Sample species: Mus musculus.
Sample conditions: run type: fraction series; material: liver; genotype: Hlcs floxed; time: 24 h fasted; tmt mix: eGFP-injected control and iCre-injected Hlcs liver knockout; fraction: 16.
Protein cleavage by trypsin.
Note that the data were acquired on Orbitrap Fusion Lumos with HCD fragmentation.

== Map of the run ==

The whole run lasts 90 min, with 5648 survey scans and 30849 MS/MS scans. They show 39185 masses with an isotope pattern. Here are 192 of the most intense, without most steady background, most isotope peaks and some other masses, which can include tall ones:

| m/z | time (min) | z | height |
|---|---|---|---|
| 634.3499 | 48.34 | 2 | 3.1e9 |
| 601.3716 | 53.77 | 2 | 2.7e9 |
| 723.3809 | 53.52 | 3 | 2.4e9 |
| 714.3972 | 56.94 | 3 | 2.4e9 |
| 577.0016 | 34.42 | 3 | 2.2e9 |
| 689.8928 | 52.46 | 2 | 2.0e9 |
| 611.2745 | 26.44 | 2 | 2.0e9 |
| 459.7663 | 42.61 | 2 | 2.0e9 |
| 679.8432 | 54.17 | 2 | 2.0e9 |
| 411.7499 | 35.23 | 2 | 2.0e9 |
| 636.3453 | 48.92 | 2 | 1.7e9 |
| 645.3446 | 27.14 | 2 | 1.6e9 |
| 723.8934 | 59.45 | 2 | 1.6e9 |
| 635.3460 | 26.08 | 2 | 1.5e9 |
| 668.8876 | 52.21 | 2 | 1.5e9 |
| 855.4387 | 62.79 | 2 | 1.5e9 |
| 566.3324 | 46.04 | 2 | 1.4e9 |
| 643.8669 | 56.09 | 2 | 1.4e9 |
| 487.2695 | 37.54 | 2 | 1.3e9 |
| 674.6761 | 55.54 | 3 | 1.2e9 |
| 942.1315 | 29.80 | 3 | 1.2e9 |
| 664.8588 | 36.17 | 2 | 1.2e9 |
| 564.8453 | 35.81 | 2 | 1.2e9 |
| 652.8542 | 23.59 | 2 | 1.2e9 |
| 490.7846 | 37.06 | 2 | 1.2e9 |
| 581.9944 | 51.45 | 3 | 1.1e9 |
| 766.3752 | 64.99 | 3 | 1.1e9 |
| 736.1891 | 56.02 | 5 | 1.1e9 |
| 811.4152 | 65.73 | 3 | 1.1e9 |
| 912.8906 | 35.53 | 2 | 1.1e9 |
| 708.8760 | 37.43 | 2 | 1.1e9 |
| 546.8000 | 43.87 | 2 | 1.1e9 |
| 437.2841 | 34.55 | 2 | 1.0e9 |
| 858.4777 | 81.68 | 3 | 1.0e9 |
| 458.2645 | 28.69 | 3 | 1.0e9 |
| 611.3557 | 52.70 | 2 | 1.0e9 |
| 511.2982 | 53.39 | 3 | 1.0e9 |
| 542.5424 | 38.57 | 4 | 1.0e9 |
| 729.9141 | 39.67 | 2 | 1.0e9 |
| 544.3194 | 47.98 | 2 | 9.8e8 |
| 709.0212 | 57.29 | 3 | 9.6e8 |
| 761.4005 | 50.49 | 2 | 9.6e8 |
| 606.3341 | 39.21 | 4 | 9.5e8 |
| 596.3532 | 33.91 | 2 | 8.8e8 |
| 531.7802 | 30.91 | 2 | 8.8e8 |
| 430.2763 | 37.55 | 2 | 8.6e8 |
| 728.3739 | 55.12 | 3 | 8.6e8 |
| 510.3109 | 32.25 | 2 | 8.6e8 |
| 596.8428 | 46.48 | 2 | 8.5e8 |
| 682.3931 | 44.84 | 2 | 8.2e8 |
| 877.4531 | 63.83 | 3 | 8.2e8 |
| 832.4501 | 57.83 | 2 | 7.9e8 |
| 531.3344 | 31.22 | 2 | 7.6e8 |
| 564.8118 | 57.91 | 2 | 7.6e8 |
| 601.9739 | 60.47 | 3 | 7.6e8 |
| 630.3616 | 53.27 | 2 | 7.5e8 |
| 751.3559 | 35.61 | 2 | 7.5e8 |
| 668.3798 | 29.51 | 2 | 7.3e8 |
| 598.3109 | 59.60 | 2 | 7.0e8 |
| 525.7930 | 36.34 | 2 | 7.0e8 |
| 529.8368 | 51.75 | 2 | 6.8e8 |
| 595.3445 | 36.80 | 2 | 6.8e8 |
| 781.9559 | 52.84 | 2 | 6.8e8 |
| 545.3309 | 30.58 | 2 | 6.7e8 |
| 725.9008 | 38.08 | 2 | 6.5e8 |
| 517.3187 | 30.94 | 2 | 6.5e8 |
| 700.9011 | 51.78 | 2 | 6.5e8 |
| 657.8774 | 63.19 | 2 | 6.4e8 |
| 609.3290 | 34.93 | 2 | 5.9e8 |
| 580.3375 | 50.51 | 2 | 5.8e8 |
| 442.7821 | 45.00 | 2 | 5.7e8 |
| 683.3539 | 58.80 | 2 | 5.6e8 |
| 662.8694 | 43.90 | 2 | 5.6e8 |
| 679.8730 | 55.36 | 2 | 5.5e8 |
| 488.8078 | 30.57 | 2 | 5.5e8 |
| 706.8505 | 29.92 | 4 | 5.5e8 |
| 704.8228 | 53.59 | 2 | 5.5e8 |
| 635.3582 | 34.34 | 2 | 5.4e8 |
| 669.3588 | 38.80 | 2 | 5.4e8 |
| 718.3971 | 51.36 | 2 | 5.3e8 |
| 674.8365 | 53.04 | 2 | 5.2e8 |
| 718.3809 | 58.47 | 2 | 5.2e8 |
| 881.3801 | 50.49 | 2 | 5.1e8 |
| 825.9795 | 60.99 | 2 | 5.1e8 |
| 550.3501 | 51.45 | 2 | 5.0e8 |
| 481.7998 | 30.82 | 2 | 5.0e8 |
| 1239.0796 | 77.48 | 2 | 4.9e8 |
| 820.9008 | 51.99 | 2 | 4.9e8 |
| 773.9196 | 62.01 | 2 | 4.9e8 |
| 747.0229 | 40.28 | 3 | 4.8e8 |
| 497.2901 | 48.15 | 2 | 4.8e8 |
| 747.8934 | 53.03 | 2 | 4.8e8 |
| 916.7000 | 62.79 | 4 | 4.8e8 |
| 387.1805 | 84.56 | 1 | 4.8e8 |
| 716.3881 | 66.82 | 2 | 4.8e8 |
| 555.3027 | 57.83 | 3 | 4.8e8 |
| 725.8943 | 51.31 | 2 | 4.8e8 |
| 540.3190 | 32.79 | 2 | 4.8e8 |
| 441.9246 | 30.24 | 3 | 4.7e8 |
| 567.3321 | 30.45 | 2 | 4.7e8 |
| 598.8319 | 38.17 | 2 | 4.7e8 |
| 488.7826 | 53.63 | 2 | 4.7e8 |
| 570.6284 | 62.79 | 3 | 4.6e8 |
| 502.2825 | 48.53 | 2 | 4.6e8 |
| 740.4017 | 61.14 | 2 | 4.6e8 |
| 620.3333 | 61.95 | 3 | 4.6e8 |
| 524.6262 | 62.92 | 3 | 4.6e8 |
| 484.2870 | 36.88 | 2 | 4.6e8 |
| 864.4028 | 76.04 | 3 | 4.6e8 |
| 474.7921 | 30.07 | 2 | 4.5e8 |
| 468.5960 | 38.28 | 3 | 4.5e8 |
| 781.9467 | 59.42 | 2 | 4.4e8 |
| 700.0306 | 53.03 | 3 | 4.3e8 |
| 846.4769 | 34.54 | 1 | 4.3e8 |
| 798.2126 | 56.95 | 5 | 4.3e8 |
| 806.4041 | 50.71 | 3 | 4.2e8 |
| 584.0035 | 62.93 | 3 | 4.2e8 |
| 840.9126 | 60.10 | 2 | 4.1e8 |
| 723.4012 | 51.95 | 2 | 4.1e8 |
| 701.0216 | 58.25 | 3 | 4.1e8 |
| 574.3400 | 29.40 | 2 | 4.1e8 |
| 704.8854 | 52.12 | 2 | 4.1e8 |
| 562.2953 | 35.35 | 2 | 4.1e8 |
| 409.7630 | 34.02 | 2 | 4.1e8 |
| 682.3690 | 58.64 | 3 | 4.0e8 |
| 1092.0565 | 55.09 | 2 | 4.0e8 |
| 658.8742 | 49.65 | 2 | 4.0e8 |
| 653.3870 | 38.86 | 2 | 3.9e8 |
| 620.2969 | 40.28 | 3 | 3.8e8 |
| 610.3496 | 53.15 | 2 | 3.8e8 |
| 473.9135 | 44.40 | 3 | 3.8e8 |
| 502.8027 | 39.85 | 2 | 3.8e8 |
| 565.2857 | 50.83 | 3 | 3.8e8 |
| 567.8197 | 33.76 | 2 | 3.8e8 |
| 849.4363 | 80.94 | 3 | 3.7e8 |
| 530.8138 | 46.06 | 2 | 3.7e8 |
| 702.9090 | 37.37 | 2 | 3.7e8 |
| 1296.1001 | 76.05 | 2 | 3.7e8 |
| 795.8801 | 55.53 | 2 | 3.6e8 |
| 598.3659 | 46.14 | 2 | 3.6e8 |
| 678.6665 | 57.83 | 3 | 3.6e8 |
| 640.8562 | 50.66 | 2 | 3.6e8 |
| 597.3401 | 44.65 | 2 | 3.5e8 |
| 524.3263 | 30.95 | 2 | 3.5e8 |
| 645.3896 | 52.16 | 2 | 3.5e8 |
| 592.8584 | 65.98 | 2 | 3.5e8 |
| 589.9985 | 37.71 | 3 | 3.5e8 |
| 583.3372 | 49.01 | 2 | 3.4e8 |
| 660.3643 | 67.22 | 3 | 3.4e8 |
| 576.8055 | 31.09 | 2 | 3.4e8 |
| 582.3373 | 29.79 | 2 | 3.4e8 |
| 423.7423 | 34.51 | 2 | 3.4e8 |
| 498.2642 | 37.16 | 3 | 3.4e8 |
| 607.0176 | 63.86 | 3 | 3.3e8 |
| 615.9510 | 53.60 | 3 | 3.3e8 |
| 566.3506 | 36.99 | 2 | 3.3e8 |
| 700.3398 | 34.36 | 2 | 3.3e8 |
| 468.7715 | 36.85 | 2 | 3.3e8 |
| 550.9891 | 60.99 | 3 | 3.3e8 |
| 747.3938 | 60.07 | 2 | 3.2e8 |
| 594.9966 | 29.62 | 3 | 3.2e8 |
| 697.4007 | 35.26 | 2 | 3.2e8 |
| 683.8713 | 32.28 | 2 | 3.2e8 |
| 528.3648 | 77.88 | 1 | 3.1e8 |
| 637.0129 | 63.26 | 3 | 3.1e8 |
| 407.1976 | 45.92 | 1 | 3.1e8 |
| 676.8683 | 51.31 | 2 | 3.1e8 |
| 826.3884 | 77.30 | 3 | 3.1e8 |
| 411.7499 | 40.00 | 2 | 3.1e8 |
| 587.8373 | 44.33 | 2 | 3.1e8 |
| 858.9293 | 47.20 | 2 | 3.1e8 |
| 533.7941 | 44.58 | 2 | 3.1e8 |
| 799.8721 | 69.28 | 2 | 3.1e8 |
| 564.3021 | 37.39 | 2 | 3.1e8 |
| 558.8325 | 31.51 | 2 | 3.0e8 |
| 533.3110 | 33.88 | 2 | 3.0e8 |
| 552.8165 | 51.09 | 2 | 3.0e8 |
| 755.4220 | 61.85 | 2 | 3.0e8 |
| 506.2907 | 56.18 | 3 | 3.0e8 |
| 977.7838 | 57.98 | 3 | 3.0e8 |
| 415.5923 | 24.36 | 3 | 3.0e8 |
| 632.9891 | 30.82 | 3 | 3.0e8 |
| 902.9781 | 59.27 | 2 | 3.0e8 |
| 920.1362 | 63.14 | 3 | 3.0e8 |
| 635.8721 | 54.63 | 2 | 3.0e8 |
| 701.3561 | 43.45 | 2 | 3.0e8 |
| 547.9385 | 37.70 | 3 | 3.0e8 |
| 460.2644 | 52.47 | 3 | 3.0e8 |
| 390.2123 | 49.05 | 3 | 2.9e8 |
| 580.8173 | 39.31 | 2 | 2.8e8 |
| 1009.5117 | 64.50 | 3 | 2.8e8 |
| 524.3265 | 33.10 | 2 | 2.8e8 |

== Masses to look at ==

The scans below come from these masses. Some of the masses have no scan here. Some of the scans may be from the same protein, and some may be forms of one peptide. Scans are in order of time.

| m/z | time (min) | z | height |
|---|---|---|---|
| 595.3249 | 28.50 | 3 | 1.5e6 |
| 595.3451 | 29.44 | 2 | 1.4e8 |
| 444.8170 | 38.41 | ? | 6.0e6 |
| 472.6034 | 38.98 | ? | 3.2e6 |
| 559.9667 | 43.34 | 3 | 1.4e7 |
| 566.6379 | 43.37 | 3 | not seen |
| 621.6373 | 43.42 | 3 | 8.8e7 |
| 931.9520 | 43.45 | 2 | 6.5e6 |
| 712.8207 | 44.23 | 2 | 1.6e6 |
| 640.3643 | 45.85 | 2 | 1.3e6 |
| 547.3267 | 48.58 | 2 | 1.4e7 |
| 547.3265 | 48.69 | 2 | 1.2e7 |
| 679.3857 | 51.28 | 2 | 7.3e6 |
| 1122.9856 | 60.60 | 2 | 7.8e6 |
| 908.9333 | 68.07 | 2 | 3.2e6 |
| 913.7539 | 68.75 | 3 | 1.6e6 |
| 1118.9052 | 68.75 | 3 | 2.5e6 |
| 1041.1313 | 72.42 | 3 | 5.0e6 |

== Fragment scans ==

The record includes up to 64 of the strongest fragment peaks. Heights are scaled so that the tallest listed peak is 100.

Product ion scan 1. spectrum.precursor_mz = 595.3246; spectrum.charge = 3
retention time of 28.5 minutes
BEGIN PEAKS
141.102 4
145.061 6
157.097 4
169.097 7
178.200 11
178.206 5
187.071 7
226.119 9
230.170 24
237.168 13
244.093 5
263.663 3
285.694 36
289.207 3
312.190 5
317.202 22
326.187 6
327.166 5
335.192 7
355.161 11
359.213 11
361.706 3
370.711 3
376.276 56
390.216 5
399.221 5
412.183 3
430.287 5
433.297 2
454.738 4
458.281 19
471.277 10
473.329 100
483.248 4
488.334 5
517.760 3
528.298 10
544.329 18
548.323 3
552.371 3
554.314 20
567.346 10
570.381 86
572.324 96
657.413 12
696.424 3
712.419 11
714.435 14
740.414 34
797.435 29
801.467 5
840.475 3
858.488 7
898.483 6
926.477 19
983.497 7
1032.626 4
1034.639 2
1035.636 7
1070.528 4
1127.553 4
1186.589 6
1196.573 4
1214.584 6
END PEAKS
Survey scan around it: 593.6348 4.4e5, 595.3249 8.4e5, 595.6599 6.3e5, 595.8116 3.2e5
Fragment ions:
* 376.276 = y1
* 473.329 = y2
* 237.168 = y2++
* 570.381 = y3
* 285.694 = y3++
* 657.413 = y4
* 714.435 = y5
* 801.467 = y6
* 858.488 = y7
* 317.202 = b1
* 471.277 = b3
* 572.324 = b4
* 740.414 = b6
* 797.435 = b7
* 926.477 = b8
* 983.497 = b9
* 1070.528 = b10
* 1127.553 = b11
* 1214.584 = b12
* 552.371 = y3-H2O
* 696.424 = y5-H2O
* 840.475 = y7-H2O
* 554.314 = b4-H2O
* 1196.573 = b12-H2O
* 289.207 = a1
* 544.329 = a4
* 712.419 = a6
* 898.483 = a8
* 1186.589 = a12
* 141.102 = internal PA-CO
* 145.061 = internal GS
* 169.097 = internal PA
* 187.071 = internal GE
* 226.119 = internal PAG
* 244.093 = internal GEG
* 327.166 = internal GTPA
* 355.161 = internal PAGE
* 412.183 = internal PAGEG
* 230.170 = cleaved tag
Rank 1: [TMT6plex]-SPGTPAGEGSGSPPK[TMT6plex]
P(correct): 0.99
Other candidates: nothing close
Protein: Alpha-adducin (Add1, Q9QYC0)

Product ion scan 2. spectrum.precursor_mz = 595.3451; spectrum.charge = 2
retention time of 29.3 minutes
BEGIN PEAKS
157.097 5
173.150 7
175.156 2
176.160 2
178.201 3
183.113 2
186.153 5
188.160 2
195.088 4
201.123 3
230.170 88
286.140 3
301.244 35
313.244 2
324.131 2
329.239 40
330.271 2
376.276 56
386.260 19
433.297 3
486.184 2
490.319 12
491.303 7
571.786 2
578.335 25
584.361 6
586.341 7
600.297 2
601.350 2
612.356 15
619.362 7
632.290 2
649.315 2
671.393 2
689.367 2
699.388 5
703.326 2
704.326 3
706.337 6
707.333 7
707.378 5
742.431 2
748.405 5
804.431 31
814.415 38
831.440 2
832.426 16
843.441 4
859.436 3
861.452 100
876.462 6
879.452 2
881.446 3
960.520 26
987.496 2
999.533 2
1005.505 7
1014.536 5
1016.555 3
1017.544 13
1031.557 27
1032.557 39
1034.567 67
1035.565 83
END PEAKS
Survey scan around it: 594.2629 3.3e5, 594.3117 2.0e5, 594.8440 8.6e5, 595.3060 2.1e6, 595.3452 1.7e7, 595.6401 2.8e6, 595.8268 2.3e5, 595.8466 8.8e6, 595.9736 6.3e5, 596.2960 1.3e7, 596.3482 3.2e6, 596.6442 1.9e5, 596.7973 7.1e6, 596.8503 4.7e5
Fragment ions:
* 376.276 = y1
* 491.303 = y2
* 578.335 = y3
* 707.378 = y4
* 804.431 = y5
* 861.452 = y6
* 329.239 = b1
* 386.260 = b2
* 612.356 = b4
* 699.388 = b5
* 814.415 = b6
* 689.367 = y4-H2O
* 843.441 = y6-H2O
* 301.244 = a1
* 584.361 = a4
* 671.393 = a5
* 586.341 = precursor-H2O++
* 230.170 = cleaved tag
Rank 1: [TMT6plex]-VGPESDK[TMT6plex]
P(correct): 0.99
Other candidates: nothing close
Protein: Fibrinogen gamma chain (Fgg, Q8VCM7)

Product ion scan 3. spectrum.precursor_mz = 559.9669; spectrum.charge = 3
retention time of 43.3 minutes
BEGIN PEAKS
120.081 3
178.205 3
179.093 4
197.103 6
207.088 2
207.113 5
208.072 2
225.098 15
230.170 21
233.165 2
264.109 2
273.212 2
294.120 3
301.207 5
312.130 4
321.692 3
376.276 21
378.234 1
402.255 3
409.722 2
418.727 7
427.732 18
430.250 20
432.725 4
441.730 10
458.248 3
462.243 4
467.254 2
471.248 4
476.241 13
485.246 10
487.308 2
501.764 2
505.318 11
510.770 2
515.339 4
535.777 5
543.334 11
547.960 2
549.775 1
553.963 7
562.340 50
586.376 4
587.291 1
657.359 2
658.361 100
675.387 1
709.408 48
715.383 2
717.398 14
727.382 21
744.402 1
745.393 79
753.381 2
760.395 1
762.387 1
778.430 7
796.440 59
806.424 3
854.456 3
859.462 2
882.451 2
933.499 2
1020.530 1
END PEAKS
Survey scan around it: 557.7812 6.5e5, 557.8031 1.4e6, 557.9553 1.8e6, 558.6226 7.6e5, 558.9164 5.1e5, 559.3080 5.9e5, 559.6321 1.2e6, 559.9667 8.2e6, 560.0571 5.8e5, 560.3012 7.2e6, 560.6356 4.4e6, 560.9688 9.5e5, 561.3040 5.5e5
Fragment ions:
* 376.276 = y1
* 505.318 = y2
* 562.340 = y3
* 709.408 = y4
* 796.440 = y5
* 933.499 = y6
* 467.254 = y6++
* 1020.530 = y7
* 510.770 = y7++
* 301.207 = b1
* 430.250 = b2
* 543.334 = b3
* 658.361 = b4
* 745.393 = b5
* 882.451 = b6
* 441.730 = b6++
* 485.246 = b7++
* 587.291 = b9++
* 487.308 = y2-H2O
* 778.430 = y5-H2O
* 458.248 = y6-H2O++
* 501.764 = y7-H2O++
* 727.382 = b5-H2O
* 432.725 = b6-H2O++
* 476.241 = b7-H2O++
* 549.775 = b8-H2O++
* 273.212 = a1
* 402.255 = a2
* 515.339 = a3
* 717.398 = a5
* 854.456 = a6
* 553.963 = precursor-H2O+++
* 197.103 = internal SH-CO
* 207.088 = internal SH-H2O
* 225.098 = internal SH
* 294.120 = internal SHS-H2O
* 312.130 = internal SHS
* 120.081 = imm F
* 230.170 = cleaved tag
Rank 1: [TMT6plex]-AEIDSHSFGEK[TMT6plex]
P(correct): 0.99
Other candidates: nothing close
Protein: BCL2/adenovirus E1B 19 kDa protein-interacting protein 3 (Bnip3, O55003)

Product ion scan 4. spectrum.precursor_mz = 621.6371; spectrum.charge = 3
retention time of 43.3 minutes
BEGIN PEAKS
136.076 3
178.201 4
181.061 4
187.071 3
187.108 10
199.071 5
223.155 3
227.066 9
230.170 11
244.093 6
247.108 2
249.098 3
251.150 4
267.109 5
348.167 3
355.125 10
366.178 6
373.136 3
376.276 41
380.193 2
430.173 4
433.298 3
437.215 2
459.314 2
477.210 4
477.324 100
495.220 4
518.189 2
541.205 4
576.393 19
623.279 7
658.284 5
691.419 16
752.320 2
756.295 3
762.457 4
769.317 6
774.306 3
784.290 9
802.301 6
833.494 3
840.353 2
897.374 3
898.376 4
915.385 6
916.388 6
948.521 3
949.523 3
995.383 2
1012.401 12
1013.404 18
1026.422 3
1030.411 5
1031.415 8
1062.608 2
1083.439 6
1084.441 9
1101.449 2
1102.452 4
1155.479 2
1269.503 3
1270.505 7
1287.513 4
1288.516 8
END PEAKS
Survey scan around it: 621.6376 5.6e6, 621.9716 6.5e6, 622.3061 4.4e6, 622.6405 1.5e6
Fragment ions:
* 376.276 = y1
* 477.324 = y2
* 576.393 = y3
* 691.419 = y4
* 762.457 = y5
* 833.494 = y6
* 948.521 = y7
* 373.136 = b3
* 802.301 = b6
* 915.385 = b7
* 1030.411 = b8
* 1101.449 = b9
* 1287.513 = b11
* 459.314 = y2-H2O
* 227.066 = b2-H2O
* 355.125 = b3-H2O
* 518.189 = b4-H2O
* 784.290 = b6-H2O
* 897.374 = b7-H2O
* 1012.401 = b8-H2O
* 1083.439 = b9-H2O
* 1269.503 = b11-H2O
* 774.306 = a6
* 187.071 = internal DA
* 223.155 = internal HL-CO
* 244.093 = internal DQ
* 249.098 = internal EH-H2O
* 251.150 = internal HL
* 267.109 = internal EH
* 366.178 = internal HLD
* 380.193 = internal EHL
* 430.173 = internal YEH
* 437.215 = internal HLDA
* 495.220 = internal EHLD
* 136.076 = imm Y
* 230.170 = cleaved tag
* 916.388 = b7 isotope
* 949.523 = y7 isotope
Rank 1: EDQYEHLDAADVTK[TMT6plex]
P(correct): 0.99
Other candidates: nothing close
Protein: Heat shock 70 kDa protein 4 (Hspa4, Q61316)

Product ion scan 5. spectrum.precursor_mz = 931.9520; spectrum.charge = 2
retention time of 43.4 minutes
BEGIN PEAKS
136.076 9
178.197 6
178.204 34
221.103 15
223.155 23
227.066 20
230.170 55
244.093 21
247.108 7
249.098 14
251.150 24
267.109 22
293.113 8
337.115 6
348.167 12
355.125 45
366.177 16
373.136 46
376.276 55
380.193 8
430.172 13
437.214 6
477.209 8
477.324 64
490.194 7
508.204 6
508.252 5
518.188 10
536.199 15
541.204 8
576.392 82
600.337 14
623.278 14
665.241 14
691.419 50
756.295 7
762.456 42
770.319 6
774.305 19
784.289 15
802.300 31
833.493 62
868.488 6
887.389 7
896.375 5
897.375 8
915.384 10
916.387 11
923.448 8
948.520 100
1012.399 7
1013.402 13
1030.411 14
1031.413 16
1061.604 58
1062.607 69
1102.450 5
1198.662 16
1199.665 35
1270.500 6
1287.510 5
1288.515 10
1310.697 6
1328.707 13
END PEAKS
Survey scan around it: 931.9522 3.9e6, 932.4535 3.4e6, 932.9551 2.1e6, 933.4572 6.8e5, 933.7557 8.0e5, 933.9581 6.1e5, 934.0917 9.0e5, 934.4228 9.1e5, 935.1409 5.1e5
Same neutral mass as scan 4, in a different charge state and at about the same time. Shared peaks include that scan's b11, y1, y2, y3, y4, y5, y6 and y7.
Fragment ions:
* 376.276 = y1
* 477.324 = y2
* 576.392 = y3
* 691.419 = y4
* 762.456 = y5
* 833.493 = y6
* 948.520 = y7
* 1061.604 = y8
* 1198.662 = y9
* 373.136 = b3
* 536.199 = b4
* 665.241 = b5
* 802.300 = b6
* 915.384 = b7
* 1030.411 = b8
* 1287.510 = b11
* 227.066 = b2-H2O
* 355.125 = b3-H2O
* 518.188 = b4-H2O
* 784.289 = b6-H2O
* 897.375 = b7-H2O
* 1012.399 = b8-H2O
* 508.204 = a4
* 774.305 = a6
* 887.389 = a7
* 223.155 = internal HL-CO
* 244.093 = internal DQ
* 249.098 = internal EH-H2O
* 251.150 = internal HL
* 267.109 = internal EH
* 293.113 = internal YE
* 366.177 = internal HLD
* 380.193 = internal EHL
* 430.172 = internal YEH
* 437.214 = internal HLDA
* 136.076 = imm Y
* 230.170 = cleaved tag
* 916.387 = b7 isotope
* 1031.413 = b8 isotope
* 1062.607 = y8 isotope
Rank 1: EDQYEHLDAADVTK[TMT6plex]
P(correct): 0.99
Other candidates: nothing close
Protein: Heat shock 70 kDa protein 4 (Hspa4, Q61316)

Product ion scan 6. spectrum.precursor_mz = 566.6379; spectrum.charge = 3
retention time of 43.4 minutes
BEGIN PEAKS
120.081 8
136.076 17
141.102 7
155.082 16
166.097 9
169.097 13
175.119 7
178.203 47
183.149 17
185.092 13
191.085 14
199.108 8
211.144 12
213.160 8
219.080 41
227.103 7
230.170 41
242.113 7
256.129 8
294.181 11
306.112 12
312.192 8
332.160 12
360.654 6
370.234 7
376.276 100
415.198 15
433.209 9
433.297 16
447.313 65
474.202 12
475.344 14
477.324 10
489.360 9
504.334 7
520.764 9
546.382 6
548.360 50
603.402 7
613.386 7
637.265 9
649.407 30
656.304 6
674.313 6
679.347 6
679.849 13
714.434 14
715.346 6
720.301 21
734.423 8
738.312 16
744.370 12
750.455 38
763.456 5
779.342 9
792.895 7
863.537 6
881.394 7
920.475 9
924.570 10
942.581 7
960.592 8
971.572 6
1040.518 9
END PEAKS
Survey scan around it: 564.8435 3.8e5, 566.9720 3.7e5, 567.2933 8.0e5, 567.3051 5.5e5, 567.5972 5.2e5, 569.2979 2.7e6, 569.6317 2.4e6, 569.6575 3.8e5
Fragment ions:
* 376.276 = y1
* 447.313 = y2
* 548.360 = y3
* 649.407 = y4
* 750.455 = y5
* 863.537 = y6
* 960.592 = y7
* 219.080 = b2
* 306.112 = b3
* 474.202 = b5
* 637.265 = b6
* 738.312 = b7
* 942.581 = y7-H2O
* 155.082 = b2-CH4SO
* 242.113 = b3-CH4SO
* 674.313 = b7-CH4SO
* 720.301 = b7-H2O
* 191.085 = a2
* 141.102 = internal PA-CO
* 169.097 = internal PA
* 183.149 = internal PL-CO
* 185.092 = internal SP
* 199.108 = internal TP
* 211.144 = internal PL
* 256.129 = internal ASP
* 294.181 = internal TPL-H2O
* 312.192 = internal TPL
* 332.160 = internal PAY
* 433.209 = internal PAYT
* 136.076 = imm Y
* 230.170 = cleaved tag
Rank 1: M[Oxidation]ASPAYTPLTTTAK[TMT6plex]
P(correct): 0.99
Other candidates: nothing close
Protein: Liprin-beta-2 (Ppfibp2, O35711)

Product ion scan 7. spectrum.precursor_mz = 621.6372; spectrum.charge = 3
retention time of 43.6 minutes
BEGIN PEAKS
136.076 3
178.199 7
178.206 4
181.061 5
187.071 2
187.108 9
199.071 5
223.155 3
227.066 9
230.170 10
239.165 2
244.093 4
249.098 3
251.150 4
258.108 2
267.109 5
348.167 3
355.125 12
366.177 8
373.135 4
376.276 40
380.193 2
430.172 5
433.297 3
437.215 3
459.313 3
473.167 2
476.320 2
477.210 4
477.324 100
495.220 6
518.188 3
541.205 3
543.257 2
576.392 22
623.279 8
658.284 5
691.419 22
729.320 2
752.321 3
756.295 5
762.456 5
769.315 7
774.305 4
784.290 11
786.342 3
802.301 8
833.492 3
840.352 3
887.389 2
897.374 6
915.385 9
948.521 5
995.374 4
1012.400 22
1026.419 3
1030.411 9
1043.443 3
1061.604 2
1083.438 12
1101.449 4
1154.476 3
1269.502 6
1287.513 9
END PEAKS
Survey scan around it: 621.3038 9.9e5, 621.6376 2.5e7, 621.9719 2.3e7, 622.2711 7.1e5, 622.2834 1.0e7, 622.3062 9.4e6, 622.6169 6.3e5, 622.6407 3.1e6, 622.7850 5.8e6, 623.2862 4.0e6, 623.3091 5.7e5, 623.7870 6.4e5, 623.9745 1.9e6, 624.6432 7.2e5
Same precursor as scan 4 and at about the same time. Recurring here: that scan's b11, y1, y2, y3, y4, y5, y6 and y7.
Fragment ions:
* 376.276 = y1
* 477.324 = y2
* 239.165 = y2++
* 576.392 = y3
* 691.419 = y4
* 762.456 = y5
* 833.492 = y6
* 948.521 = y7
* 1061.604 = y8
* 373.135 = b3
* 802.301 = b6
* 915.385 = b7
* 1030.411 = b8
* 1101.449 = b9
* 1287.513 = b11
* 459.313 = y2-H2O
* 227.066 = b2-H2O
* 355.125 = b3-H2O
* 518.188 = b4-H2O
* 784.290 = b6-H2O
* 897.374 = b7-H2O
* 1012.400 = b8-H2O
* 1083.438 = b9-H2O
* 1154.476 = b10-H2O
* 1269.502 = b11-H2O
* 774.305 = a6
* 887.389 = a7
* 187.071 = internal DA
* 223.155 = internal HL-CO
* 244.093 = internal DQ
* 249.098 = internal EH-H2O
* 251.150 = internal HL
* 258.108 = internal DAA
* 267.109 = internal EH
* 366.177 = internal HLD
* 380.193 = internal EHL
* 430.172 = internal YEH
* 437.215 = internal HLDA
* 495.220 = internal EHLD
* 543.257 = internal YEHL
* 136.076 = imm Y
* 230.170 = cleaved tag
Rank 1: EDQYEHLDAADVTK[TMT6plex]
P(correct): 0.99
Other candidates: nothing close
Protein: Heat shock 70 kDa protein 4 (Hspa4, Q61316)

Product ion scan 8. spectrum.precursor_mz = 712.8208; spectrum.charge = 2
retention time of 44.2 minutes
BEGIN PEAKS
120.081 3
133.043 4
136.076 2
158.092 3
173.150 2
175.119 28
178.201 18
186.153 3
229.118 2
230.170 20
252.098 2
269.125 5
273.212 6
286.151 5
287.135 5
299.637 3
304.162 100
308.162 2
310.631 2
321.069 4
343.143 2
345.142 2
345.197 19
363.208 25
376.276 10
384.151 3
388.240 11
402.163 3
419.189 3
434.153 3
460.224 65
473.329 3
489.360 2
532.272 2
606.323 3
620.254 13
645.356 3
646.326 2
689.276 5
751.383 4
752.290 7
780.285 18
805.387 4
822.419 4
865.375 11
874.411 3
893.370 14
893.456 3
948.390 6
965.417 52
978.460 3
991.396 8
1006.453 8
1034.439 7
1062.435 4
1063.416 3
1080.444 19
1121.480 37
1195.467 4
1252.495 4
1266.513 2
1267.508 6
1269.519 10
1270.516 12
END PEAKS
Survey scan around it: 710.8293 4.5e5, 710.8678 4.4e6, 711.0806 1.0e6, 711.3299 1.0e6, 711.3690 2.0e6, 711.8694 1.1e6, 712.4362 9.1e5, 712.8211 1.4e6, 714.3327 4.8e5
Fragment ions:
* 175.119 = y1
* 304.162 = y2
* 419.189 = y3
* 532.272 = y4
* 645.356 = y5
* 805.387 = y6
* 965.417 = y7
* 1080.444 = y8
* 345.197 = b1
* 460.224 = b2
* 620.254 = b3
* 780.285 = b4
* 893.370 = b5
* 1006.453 = b6
* 1121.480 = b7
* 158.092 = y1-NH3
* 286.151 = y2-H2O
* 287.135 = y2-NH3
* 402.163 = y3-NH3
* 948.390 = y7-NH3
* 1062.435 = y8-H2O
* 1063.416 = y8-NH3
* 752.290 = a4
* 865.375 = a5
* 978.460 = a6
* 229.118 = internal LD
* 321.069 = internal C[Carbamidomethyl]C[Carbamidomethyl]
* 434.153 = internal C[Carbamidomethyl]C[Carbamidomethyl]I
* 133.043 = imm C(cam)
* 230.170 = cleaved tag
Rank 1: [TMT6plex]-DN[Deamidated]C[Carbamidomethyl]C[Carbamidomethyl]ILDER
P(correct): 0.99
Other candidates: nothing close
Protein: Fibrinogen gamma chain (Fgg, Q8VCM7)

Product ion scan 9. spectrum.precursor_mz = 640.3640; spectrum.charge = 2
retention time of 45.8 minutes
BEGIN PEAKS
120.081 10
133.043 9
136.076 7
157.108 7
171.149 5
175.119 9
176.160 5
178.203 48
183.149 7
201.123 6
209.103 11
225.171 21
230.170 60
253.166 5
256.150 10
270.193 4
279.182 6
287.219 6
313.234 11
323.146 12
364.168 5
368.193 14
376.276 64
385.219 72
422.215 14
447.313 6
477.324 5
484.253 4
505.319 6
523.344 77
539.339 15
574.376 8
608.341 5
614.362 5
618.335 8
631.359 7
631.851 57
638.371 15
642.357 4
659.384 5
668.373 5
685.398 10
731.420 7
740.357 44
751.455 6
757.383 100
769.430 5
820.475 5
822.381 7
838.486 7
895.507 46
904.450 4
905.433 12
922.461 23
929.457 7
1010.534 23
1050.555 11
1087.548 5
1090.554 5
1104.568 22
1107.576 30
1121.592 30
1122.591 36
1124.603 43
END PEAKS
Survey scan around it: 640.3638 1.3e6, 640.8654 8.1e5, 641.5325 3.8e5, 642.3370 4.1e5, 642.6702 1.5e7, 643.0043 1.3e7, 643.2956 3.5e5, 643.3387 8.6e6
Fragment ions:
* 376.276 = y1
* 523.344 = y2
* 638.371 = y3
* 751.455 = y4
* 838.486 = y5
* 895.507 = y6
* 1010.534 = y7
* 270.193 = b2
* 385.219 = b3
* 642.357 = b6
* 757.383 = b7
* 904.450 = b8
* 820.475 = y5-H2O
* 253.166 = b2-NH3
* 368.193 = b3-NH3
* 740.357 = b7-NH3
* 614.362 = a6
* 631.359 = precursor-H2O++
* 631.851 = precursor-NH3++
* 201.123 = internal SL
* 120.081 = imm F
* 230.170 = cleaved tag
Rank 1: RIDGSLDFK[TMT6plex]
P(correct): 0.99
Other candidates: nothing close
Protein: Fibrinogen gamma chain (Fgg, Q8VCM7)

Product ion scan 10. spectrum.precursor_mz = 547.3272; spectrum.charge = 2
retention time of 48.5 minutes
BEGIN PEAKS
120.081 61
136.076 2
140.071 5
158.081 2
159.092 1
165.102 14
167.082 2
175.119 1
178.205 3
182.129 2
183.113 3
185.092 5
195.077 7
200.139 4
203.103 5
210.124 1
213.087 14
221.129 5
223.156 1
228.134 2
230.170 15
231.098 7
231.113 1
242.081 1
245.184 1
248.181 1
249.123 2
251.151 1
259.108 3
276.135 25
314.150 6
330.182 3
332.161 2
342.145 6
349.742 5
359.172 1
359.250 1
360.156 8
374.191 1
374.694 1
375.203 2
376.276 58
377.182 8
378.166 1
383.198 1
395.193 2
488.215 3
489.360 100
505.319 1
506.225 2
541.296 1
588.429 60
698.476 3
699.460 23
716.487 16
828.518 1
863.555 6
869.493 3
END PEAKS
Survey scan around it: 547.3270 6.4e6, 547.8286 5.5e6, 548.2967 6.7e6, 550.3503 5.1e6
Fragment ions:
* 376.276 = y1
* 489.360 = y2
* 588.429 = y3
* 716.487 = y4
* 863.555 = y5
* 231.098 = b2
* 378.166 = b3
* 506.225 = b4
* 359.250 = y1-NH3
* 698.476 = y4-H2O
* 699.460 = y4-NH3
* 213.087 = b2-H2O
* 360.156 = b3-H2O
* 488.215 = b4-H2O
* 203.103 = a2
* 200.139 = internal QV-CO
* 221.129 = internal TF-CO
* 228.134 = internal QV
* 231.113 = internal TF-H2O
* 249.123 = internal TF
* 276.135 = internal FQ
* 359.172 = internal TFQ-H2O
* 375.203 = internal FQV
* 377.182 = internal TFQ
* 120.081 = imm F
* 230.170 = cleaved tag
Rank 1: ETFQVLK[TMT6plex]
P(correct): 0.99
Other candidates: nothing close
Protein: Phospholipid-transporting ATPase 11C (Atp11c, Q9QZW0)

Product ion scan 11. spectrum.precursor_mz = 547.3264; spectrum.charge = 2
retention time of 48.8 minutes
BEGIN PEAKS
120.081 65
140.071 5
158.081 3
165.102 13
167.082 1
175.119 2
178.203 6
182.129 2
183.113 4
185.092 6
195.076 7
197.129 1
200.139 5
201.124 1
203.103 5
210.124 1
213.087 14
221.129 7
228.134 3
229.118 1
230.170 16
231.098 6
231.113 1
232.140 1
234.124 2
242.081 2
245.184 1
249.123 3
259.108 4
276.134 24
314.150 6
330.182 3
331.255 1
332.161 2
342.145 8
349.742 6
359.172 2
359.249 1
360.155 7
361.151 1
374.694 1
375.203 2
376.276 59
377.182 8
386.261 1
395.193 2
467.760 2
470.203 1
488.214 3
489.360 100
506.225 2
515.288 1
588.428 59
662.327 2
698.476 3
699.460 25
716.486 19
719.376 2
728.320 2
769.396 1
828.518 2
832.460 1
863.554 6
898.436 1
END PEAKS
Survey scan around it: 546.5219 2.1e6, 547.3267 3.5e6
The same precursor as scan 10 and at about the same time. Recurring here: scan 10's b2, b4, y1, y2, y3, y4 and y5.
Fragment ions:
* 376.276 = y1
* 489.360 = y2
* 588.428 = y3
* 716.486 = y4
* 863.554 = y5
* 231.098 = b2
* 506.225 = b4
* 359.249 = y1-NH3
* 698.476 = y4-H2O
* 699.460 = y4-NH3
* 213.087 = b2-H2O
* 360.155 = b3-H2O
* 488.214 = b4-H2O
* 203.103 = a2
* 200.139 = internal QV-CO
* 221.129 = internal TF-CO
* 228.134 = internal QV
* 231.113 = internal TF-H2O
* 249.123 = internal TF
* 276.134 = internal FQ
* 359.172 = internal TFQ-H2O
* 375.203 = internal FQV
* 377.182 = internal TFQ
* 120.081 = imm F
* 230.170 = cleaved tag
Rank 1: ETFQVLK[TMT6plex]
P(correct): 0.99
Other candidates: nothing close
Protein: Phospholipid-transporting ATPase 11C (Atp11c, Q9QZW0)

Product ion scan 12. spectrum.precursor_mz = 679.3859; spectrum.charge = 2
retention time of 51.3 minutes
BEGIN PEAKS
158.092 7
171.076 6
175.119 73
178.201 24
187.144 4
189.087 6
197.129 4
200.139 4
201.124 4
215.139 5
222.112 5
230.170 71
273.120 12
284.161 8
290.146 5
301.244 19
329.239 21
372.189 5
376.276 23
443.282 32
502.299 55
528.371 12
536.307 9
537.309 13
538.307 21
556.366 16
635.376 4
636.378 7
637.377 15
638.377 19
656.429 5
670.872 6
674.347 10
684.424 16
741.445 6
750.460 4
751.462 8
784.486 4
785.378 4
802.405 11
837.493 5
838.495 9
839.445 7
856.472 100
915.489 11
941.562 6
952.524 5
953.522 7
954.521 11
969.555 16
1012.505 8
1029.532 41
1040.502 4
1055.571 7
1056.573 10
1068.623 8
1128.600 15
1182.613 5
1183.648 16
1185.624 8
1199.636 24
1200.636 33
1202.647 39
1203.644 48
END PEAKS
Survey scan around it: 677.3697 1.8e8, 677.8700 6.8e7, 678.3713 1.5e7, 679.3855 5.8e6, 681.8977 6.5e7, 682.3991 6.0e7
Fragment ions:
* 175.119 = y1
* 290.146 = y2
* 502.299 = y4
* 674.347 = y6
* 802.405 = y7
* 915.489 = y8
* 1029.532 = y9
* 329.239 = b1
* 443.282 = b2
* 556.366 = b3
* 684.424 = b4
* 741.445 = b5
* 856.472 = b6
* 969.555 = b7
* 1068.623 = b8
* 1183.648 = b9
* 158.092 = y1-NH3
* 273.120 = y2-NH3
* 372.189 = y3-NH3
* 785.378 = y7-NH3
* 1012.505 = y9-NH3
* 839.445 = b6-NH3
* 952.524 = b7-NH3
* 301.244 = a1
* 528.371 = a3
* 656.429 = a4
* 941.562 = a7
* 670.872 = precursor-NH3++
* 230.170 = cleaved tag
Rank 1: [TMT6plex]-VNLQGDIVDR
P(correct): 0.99
Other candidates: nothing close
Protein: Alpha-adducin (Add1, Q9QYC0)

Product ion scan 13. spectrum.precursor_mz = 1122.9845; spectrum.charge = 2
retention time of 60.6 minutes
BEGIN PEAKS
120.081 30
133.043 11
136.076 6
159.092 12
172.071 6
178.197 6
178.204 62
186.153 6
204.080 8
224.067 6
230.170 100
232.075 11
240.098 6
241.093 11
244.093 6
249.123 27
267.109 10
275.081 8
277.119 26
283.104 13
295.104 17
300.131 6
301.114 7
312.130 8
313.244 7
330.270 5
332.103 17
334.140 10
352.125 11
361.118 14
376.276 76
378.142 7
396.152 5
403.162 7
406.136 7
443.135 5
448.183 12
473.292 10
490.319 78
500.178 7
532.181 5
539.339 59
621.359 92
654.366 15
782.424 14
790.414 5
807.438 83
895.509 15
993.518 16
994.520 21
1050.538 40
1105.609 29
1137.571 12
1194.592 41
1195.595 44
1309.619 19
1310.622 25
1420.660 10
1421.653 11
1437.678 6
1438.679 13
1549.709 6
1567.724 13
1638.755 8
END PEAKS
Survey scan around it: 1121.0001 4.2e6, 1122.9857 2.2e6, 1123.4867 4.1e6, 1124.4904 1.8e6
Fragment ions:
* 376.276 = y1
* 490.319 = y2
* 621.359 = y3
* 807.438 = y4
* 993.518 = y5
* 1050.538 = y6
* 1137.571 = y7
* 1194.592 = y8
* 1309.619 = y9
* 1437.678 = y10
* 277.119 = b2
* 334.140 = b3
* 448.183 = b4
* 473.292 = y2-NH3
* 790.414 = y4-NH3
* 1420.660 = y10-NH3
* 249.123 = a2
* 172.071 = internal GN
* 204.080 = internal C[Carbamidomethyl]A-CO
* 232.075 = internal C[Carbamidomethyl]A
* 244.093 = internal QD
* 275.081 = internal NC[Carbamidomethyl]
* 283.104 = internal EGN-H2O
* 301.114 = internal EGN
* 332.103 = internal GNC[Carbamidomethyl]
* 361.118 = internal C[Carbamidomethyl]AE
* 120.081 = imm F
* 133.043 = imm C(cam)
* 159.092 = imm W
* 230.170 = cleaved tag
* 1195.595 = y8 isotope
* 1310.622 = y9 isotope
* 1421.653 = y10-NH3 isotope
Rank 1: FEGNC[Carbamidomethyl]AEQDGSGWWMNK[TMT6plex]
P(correct): 0.99
Other candidates: nothing close
Protein: Fibrinogen gamma chain (Fgg, Q8VCM7)

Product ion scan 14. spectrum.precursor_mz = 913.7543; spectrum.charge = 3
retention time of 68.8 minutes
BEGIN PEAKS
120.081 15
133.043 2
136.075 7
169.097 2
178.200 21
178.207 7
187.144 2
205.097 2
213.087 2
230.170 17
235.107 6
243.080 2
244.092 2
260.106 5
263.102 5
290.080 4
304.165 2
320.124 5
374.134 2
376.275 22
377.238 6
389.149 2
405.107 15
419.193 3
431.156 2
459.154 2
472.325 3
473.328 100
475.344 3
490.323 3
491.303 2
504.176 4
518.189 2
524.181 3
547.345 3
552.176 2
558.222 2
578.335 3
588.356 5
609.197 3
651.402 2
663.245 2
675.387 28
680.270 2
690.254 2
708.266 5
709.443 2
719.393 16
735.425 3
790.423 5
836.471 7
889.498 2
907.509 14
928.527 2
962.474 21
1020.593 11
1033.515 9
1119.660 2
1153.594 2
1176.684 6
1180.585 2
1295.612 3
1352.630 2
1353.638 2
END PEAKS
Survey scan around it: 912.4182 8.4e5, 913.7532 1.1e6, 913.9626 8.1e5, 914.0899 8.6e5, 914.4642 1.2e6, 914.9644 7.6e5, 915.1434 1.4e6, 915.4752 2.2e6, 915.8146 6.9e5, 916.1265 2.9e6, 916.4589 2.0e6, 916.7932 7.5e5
Fragment ions:
* 376.275 = y1
* 491.303 = y2
* 578.335 = y3
* 675.387 = y4
* 377.238 = b1
* 490.323 = b2
* 547.345 = b3
* 719.393 = b5
* 790.423 = b6
* 962.474 = b8
* 1033.515 = b9
* 1180.585 = b10
* 1295.612 = b11
* 1352.630 = b12
* 244.092 = internal GDA
* 320.124 = internal FDG
* 120.081 = imm F
* 136.075 = imm Y
* 230.170 = cleaved tag
* 1353.638 = b12 isotope
Rank 1: [TMT6plex]-FIGGDAGDAFDGYDFGDDPSDK[TMT6plex]
P(correct): 0.99
Other candidates: nothing close
Protein: Fibrinogen gamma chain (Fgg, Q8VCM7)

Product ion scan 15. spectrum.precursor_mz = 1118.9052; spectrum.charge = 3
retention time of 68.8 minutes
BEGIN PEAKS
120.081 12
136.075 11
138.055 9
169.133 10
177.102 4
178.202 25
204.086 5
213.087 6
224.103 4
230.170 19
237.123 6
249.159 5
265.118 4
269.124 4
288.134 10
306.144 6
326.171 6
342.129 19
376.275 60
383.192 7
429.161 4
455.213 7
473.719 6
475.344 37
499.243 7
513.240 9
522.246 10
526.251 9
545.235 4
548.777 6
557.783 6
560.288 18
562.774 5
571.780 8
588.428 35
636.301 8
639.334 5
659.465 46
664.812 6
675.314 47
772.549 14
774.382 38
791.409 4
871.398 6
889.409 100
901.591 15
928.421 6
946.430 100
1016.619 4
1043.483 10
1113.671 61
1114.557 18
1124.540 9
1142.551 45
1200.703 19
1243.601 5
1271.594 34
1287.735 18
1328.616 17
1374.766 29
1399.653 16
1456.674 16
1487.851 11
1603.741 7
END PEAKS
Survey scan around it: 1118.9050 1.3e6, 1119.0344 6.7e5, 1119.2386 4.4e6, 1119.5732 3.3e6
Fragment ions:
* 376.275 = y1
* 475.344 = y2
* 588.428 = y3
* 659.465 = y4
* 772.549 = y5
* 901.591 = y6
* 1016.619 = y7
* 1113.671 = y8
* 1200.703 = y9
* 1287.735 = y10
* 1374.766 = y11
* 1487.851 = y12
* 560.288 = b3
* 675.314 = b4
* 774.382 = b5
* 889.409 = b6
* 946.430 = b7
* 1043.483 = b8
* 1142.551 = b9
* 1271.594 = b10
* 1328.616 = b11
* 1399.653 = b12
* 1456.674 = b13
* 1603.741 = b14
* 871.398 = b6-H2O
* 928.421 = b7-H2O
* 1124.540 = b9-H2O
* 1114.557 = a9
* 1243.601 = a10
* 213.087 = internal PD
* 237.123 = internal TY-CO
* 265.118 = internal TY
* 288.134 = internal GFT-H2O
* 306.144 = internal GFT
* 326.171 = internal PVE
* 342.129 = internal PDE
* 383.192 = internal GPVE
* 429.161 = internal SPDE
* 455.213 = internal PDEI
* 526.251 = internal PDEIA
* 639.334 = internal PDEIAL
* 120.081 = imm F
* 136.075 = imm Y
* 230.170 = cleaved tag
Rank 1: [TMT6plex]-TNDDVDGPVEGAGFTYISSSPDEIALVK[TMT6plex]
P(correct): 0.99
Other candidates: nothing close
Protein: Phospholipid-transporting ATPase 11C (Atp11c, Q9QZW0)

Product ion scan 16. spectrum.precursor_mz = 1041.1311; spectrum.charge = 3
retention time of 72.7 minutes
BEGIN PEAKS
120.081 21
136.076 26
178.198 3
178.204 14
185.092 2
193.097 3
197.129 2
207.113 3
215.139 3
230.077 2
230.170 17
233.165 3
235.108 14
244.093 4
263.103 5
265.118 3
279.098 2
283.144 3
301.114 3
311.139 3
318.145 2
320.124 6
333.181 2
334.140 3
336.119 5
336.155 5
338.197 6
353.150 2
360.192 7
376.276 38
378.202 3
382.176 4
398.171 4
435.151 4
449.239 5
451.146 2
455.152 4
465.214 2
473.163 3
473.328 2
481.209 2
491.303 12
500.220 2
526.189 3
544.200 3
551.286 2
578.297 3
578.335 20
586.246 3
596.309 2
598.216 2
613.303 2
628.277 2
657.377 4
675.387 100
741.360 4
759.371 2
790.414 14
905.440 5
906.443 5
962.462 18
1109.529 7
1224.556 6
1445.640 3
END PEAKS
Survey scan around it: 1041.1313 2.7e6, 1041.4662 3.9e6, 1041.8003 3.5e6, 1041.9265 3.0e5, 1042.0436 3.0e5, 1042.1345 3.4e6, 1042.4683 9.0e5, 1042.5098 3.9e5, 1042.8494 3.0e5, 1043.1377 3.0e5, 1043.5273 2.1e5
Compared with scan 14, the neutral mass is about 382.13 Da heavier. The peaks in common include that scan's y1, y2, y3 and y4. Moved by the same mass: that scan's b1 to 759.371 (b6 here).
Fragment ions:
* 376.276 = y1
* 491.303 = y2
* 578.335 = y3
* 675.387 = y4
* 338.197 = y4++
* 790.414 = y5
* 905.440 = y6
* 962.462 = y7
* 1109.529 = y8
* 1224.556 = y9
* 215.139 = b2
* 378.202 = b3
* 449.239 = b4
* 759.371 = b6
* 657.377 = y4-H2O
* 197.129 = b2-H2O
* 360.192 = b3-H2O
* 741.360 = b6-H2O
* 185.092 = internal PS
* 207.113 = internal YA-CO
* 230.077 = internal GGD
* 235.108 = internal YA
* 244.093 = internal GDA
* 263.103 = internal FD
* 265.118 = internal TY
* 279.098 = internal YD
* 283.144 = internal YF-CO
* 301.114 = internal GGDA
* 311.139 = internal YF
* 318.145 = internal TYA-H2O
* 320.124 = internal FDG
* 334.140 = internal DAF
* 336.119 = internal DGY
* 336.155 = internal TYA
* 382.176 = internal AYF
* 398.171 = internal YAY
* 435.151 = internal DFGD
* 451.146 = internal DGYD
* 120.081 = imm F
* 136.076 = imm Y
* 230.170 = cleaved tag
* 906.443 = y6 isotope
Rank 1: LTYAYFIGGDAGDAFDGYDFGDDPSDK[TMT6plex]
P(correct): 0.95
Other candidates: nothing close
Protein: Fibrinogen gamma chain (Fgg, Q8VCM7)

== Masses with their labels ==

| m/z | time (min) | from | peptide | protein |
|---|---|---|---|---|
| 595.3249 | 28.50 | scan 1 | [TMT6plex]-SPGTPAGEGSGSPPK[TMT6plex] | Add1 |
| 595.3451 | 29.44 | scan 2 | [TMT6plex]-VGPESDK[TMT6plex] | Fgg |
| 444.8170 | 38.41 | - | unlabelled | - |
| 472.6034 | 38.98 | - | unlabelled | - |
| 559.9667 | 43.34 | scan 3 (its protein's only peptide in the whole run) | [TMT6plex]-AEIDSHSFGEK[TMT6plex] | Bnip3 (rests on one peptide) |
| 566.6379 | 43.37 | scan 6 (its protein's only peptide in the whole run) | M[Oxidation]ASPAYTPLTTTAK[TMT6plex] | Ppfibp2 (rests on one peptide) |
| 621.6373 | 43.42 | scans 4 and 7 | EDQYEHLDAADVTK[TMT6plex] | Hspa4 |
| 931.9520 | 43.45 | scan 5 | EDQYEHLDAADVTK[TMT6plex] | Hspa4 |
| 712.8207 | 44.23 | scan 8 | [TMT6plex]-DN[Deamidated]C[Carbamidomethyl]C[Carbamidomethyl]ILDER | Fgg |
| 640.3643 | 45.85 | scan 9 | RIDGSLDFK[TMT6plex] | Fgg |
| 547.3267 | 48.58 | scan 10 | ETFQVLK[TMT6plex] | Atp11c |
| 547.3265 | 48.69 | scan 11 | ETFQVLK[TMT6plex] | Atp11c |
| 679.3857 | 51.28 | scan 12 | [TMT6plex]-VNLQGDIVDR | Add1 |
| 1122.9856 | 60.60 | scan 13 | FEGNC[Carbamidomethyl]AEQDGSGWWMNK[TMT6plex] | Fgg |
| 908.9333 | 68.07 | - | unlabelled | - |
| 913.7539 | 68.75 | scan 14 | [TMT6plex]-FIGGDAGDAFDGYDFGDDPSDK[TMT6plex] | Fgg |
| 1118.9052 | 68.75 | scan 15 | [TMT6plex]-TNDDVDGPVEGAGFTYISSSPDEIALVK[TMT6plex] | Atp11c |
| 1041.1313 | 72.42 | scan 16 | LTYAYFIGGDAGDAFDGYDFGDDPSDK[TMT6plex] | Fgg |

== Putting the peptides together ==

- Scans 1 and 12: 2 peptides of Alpha-adducin (Add1, Q9QYC0). These scans cover residues 200-209 and 355-369 of its 735 residues.
- Scans 2, 8, 9, 13, 14 and 16: 6 peptides of Fibrinogen gamma chain (Fgg, Q8VCM7). These scans cover residues 31-39, 222-230, 292-298, 301-327 and 347-363 of its 436 residues.
- Scans 10, 11 and 15: 2 peptides of Phospholipid-transporting ATPase 11C (Atp11c, Q9QZW0). These scans cover residues 333-339 and 476-503 of its 1129 residues.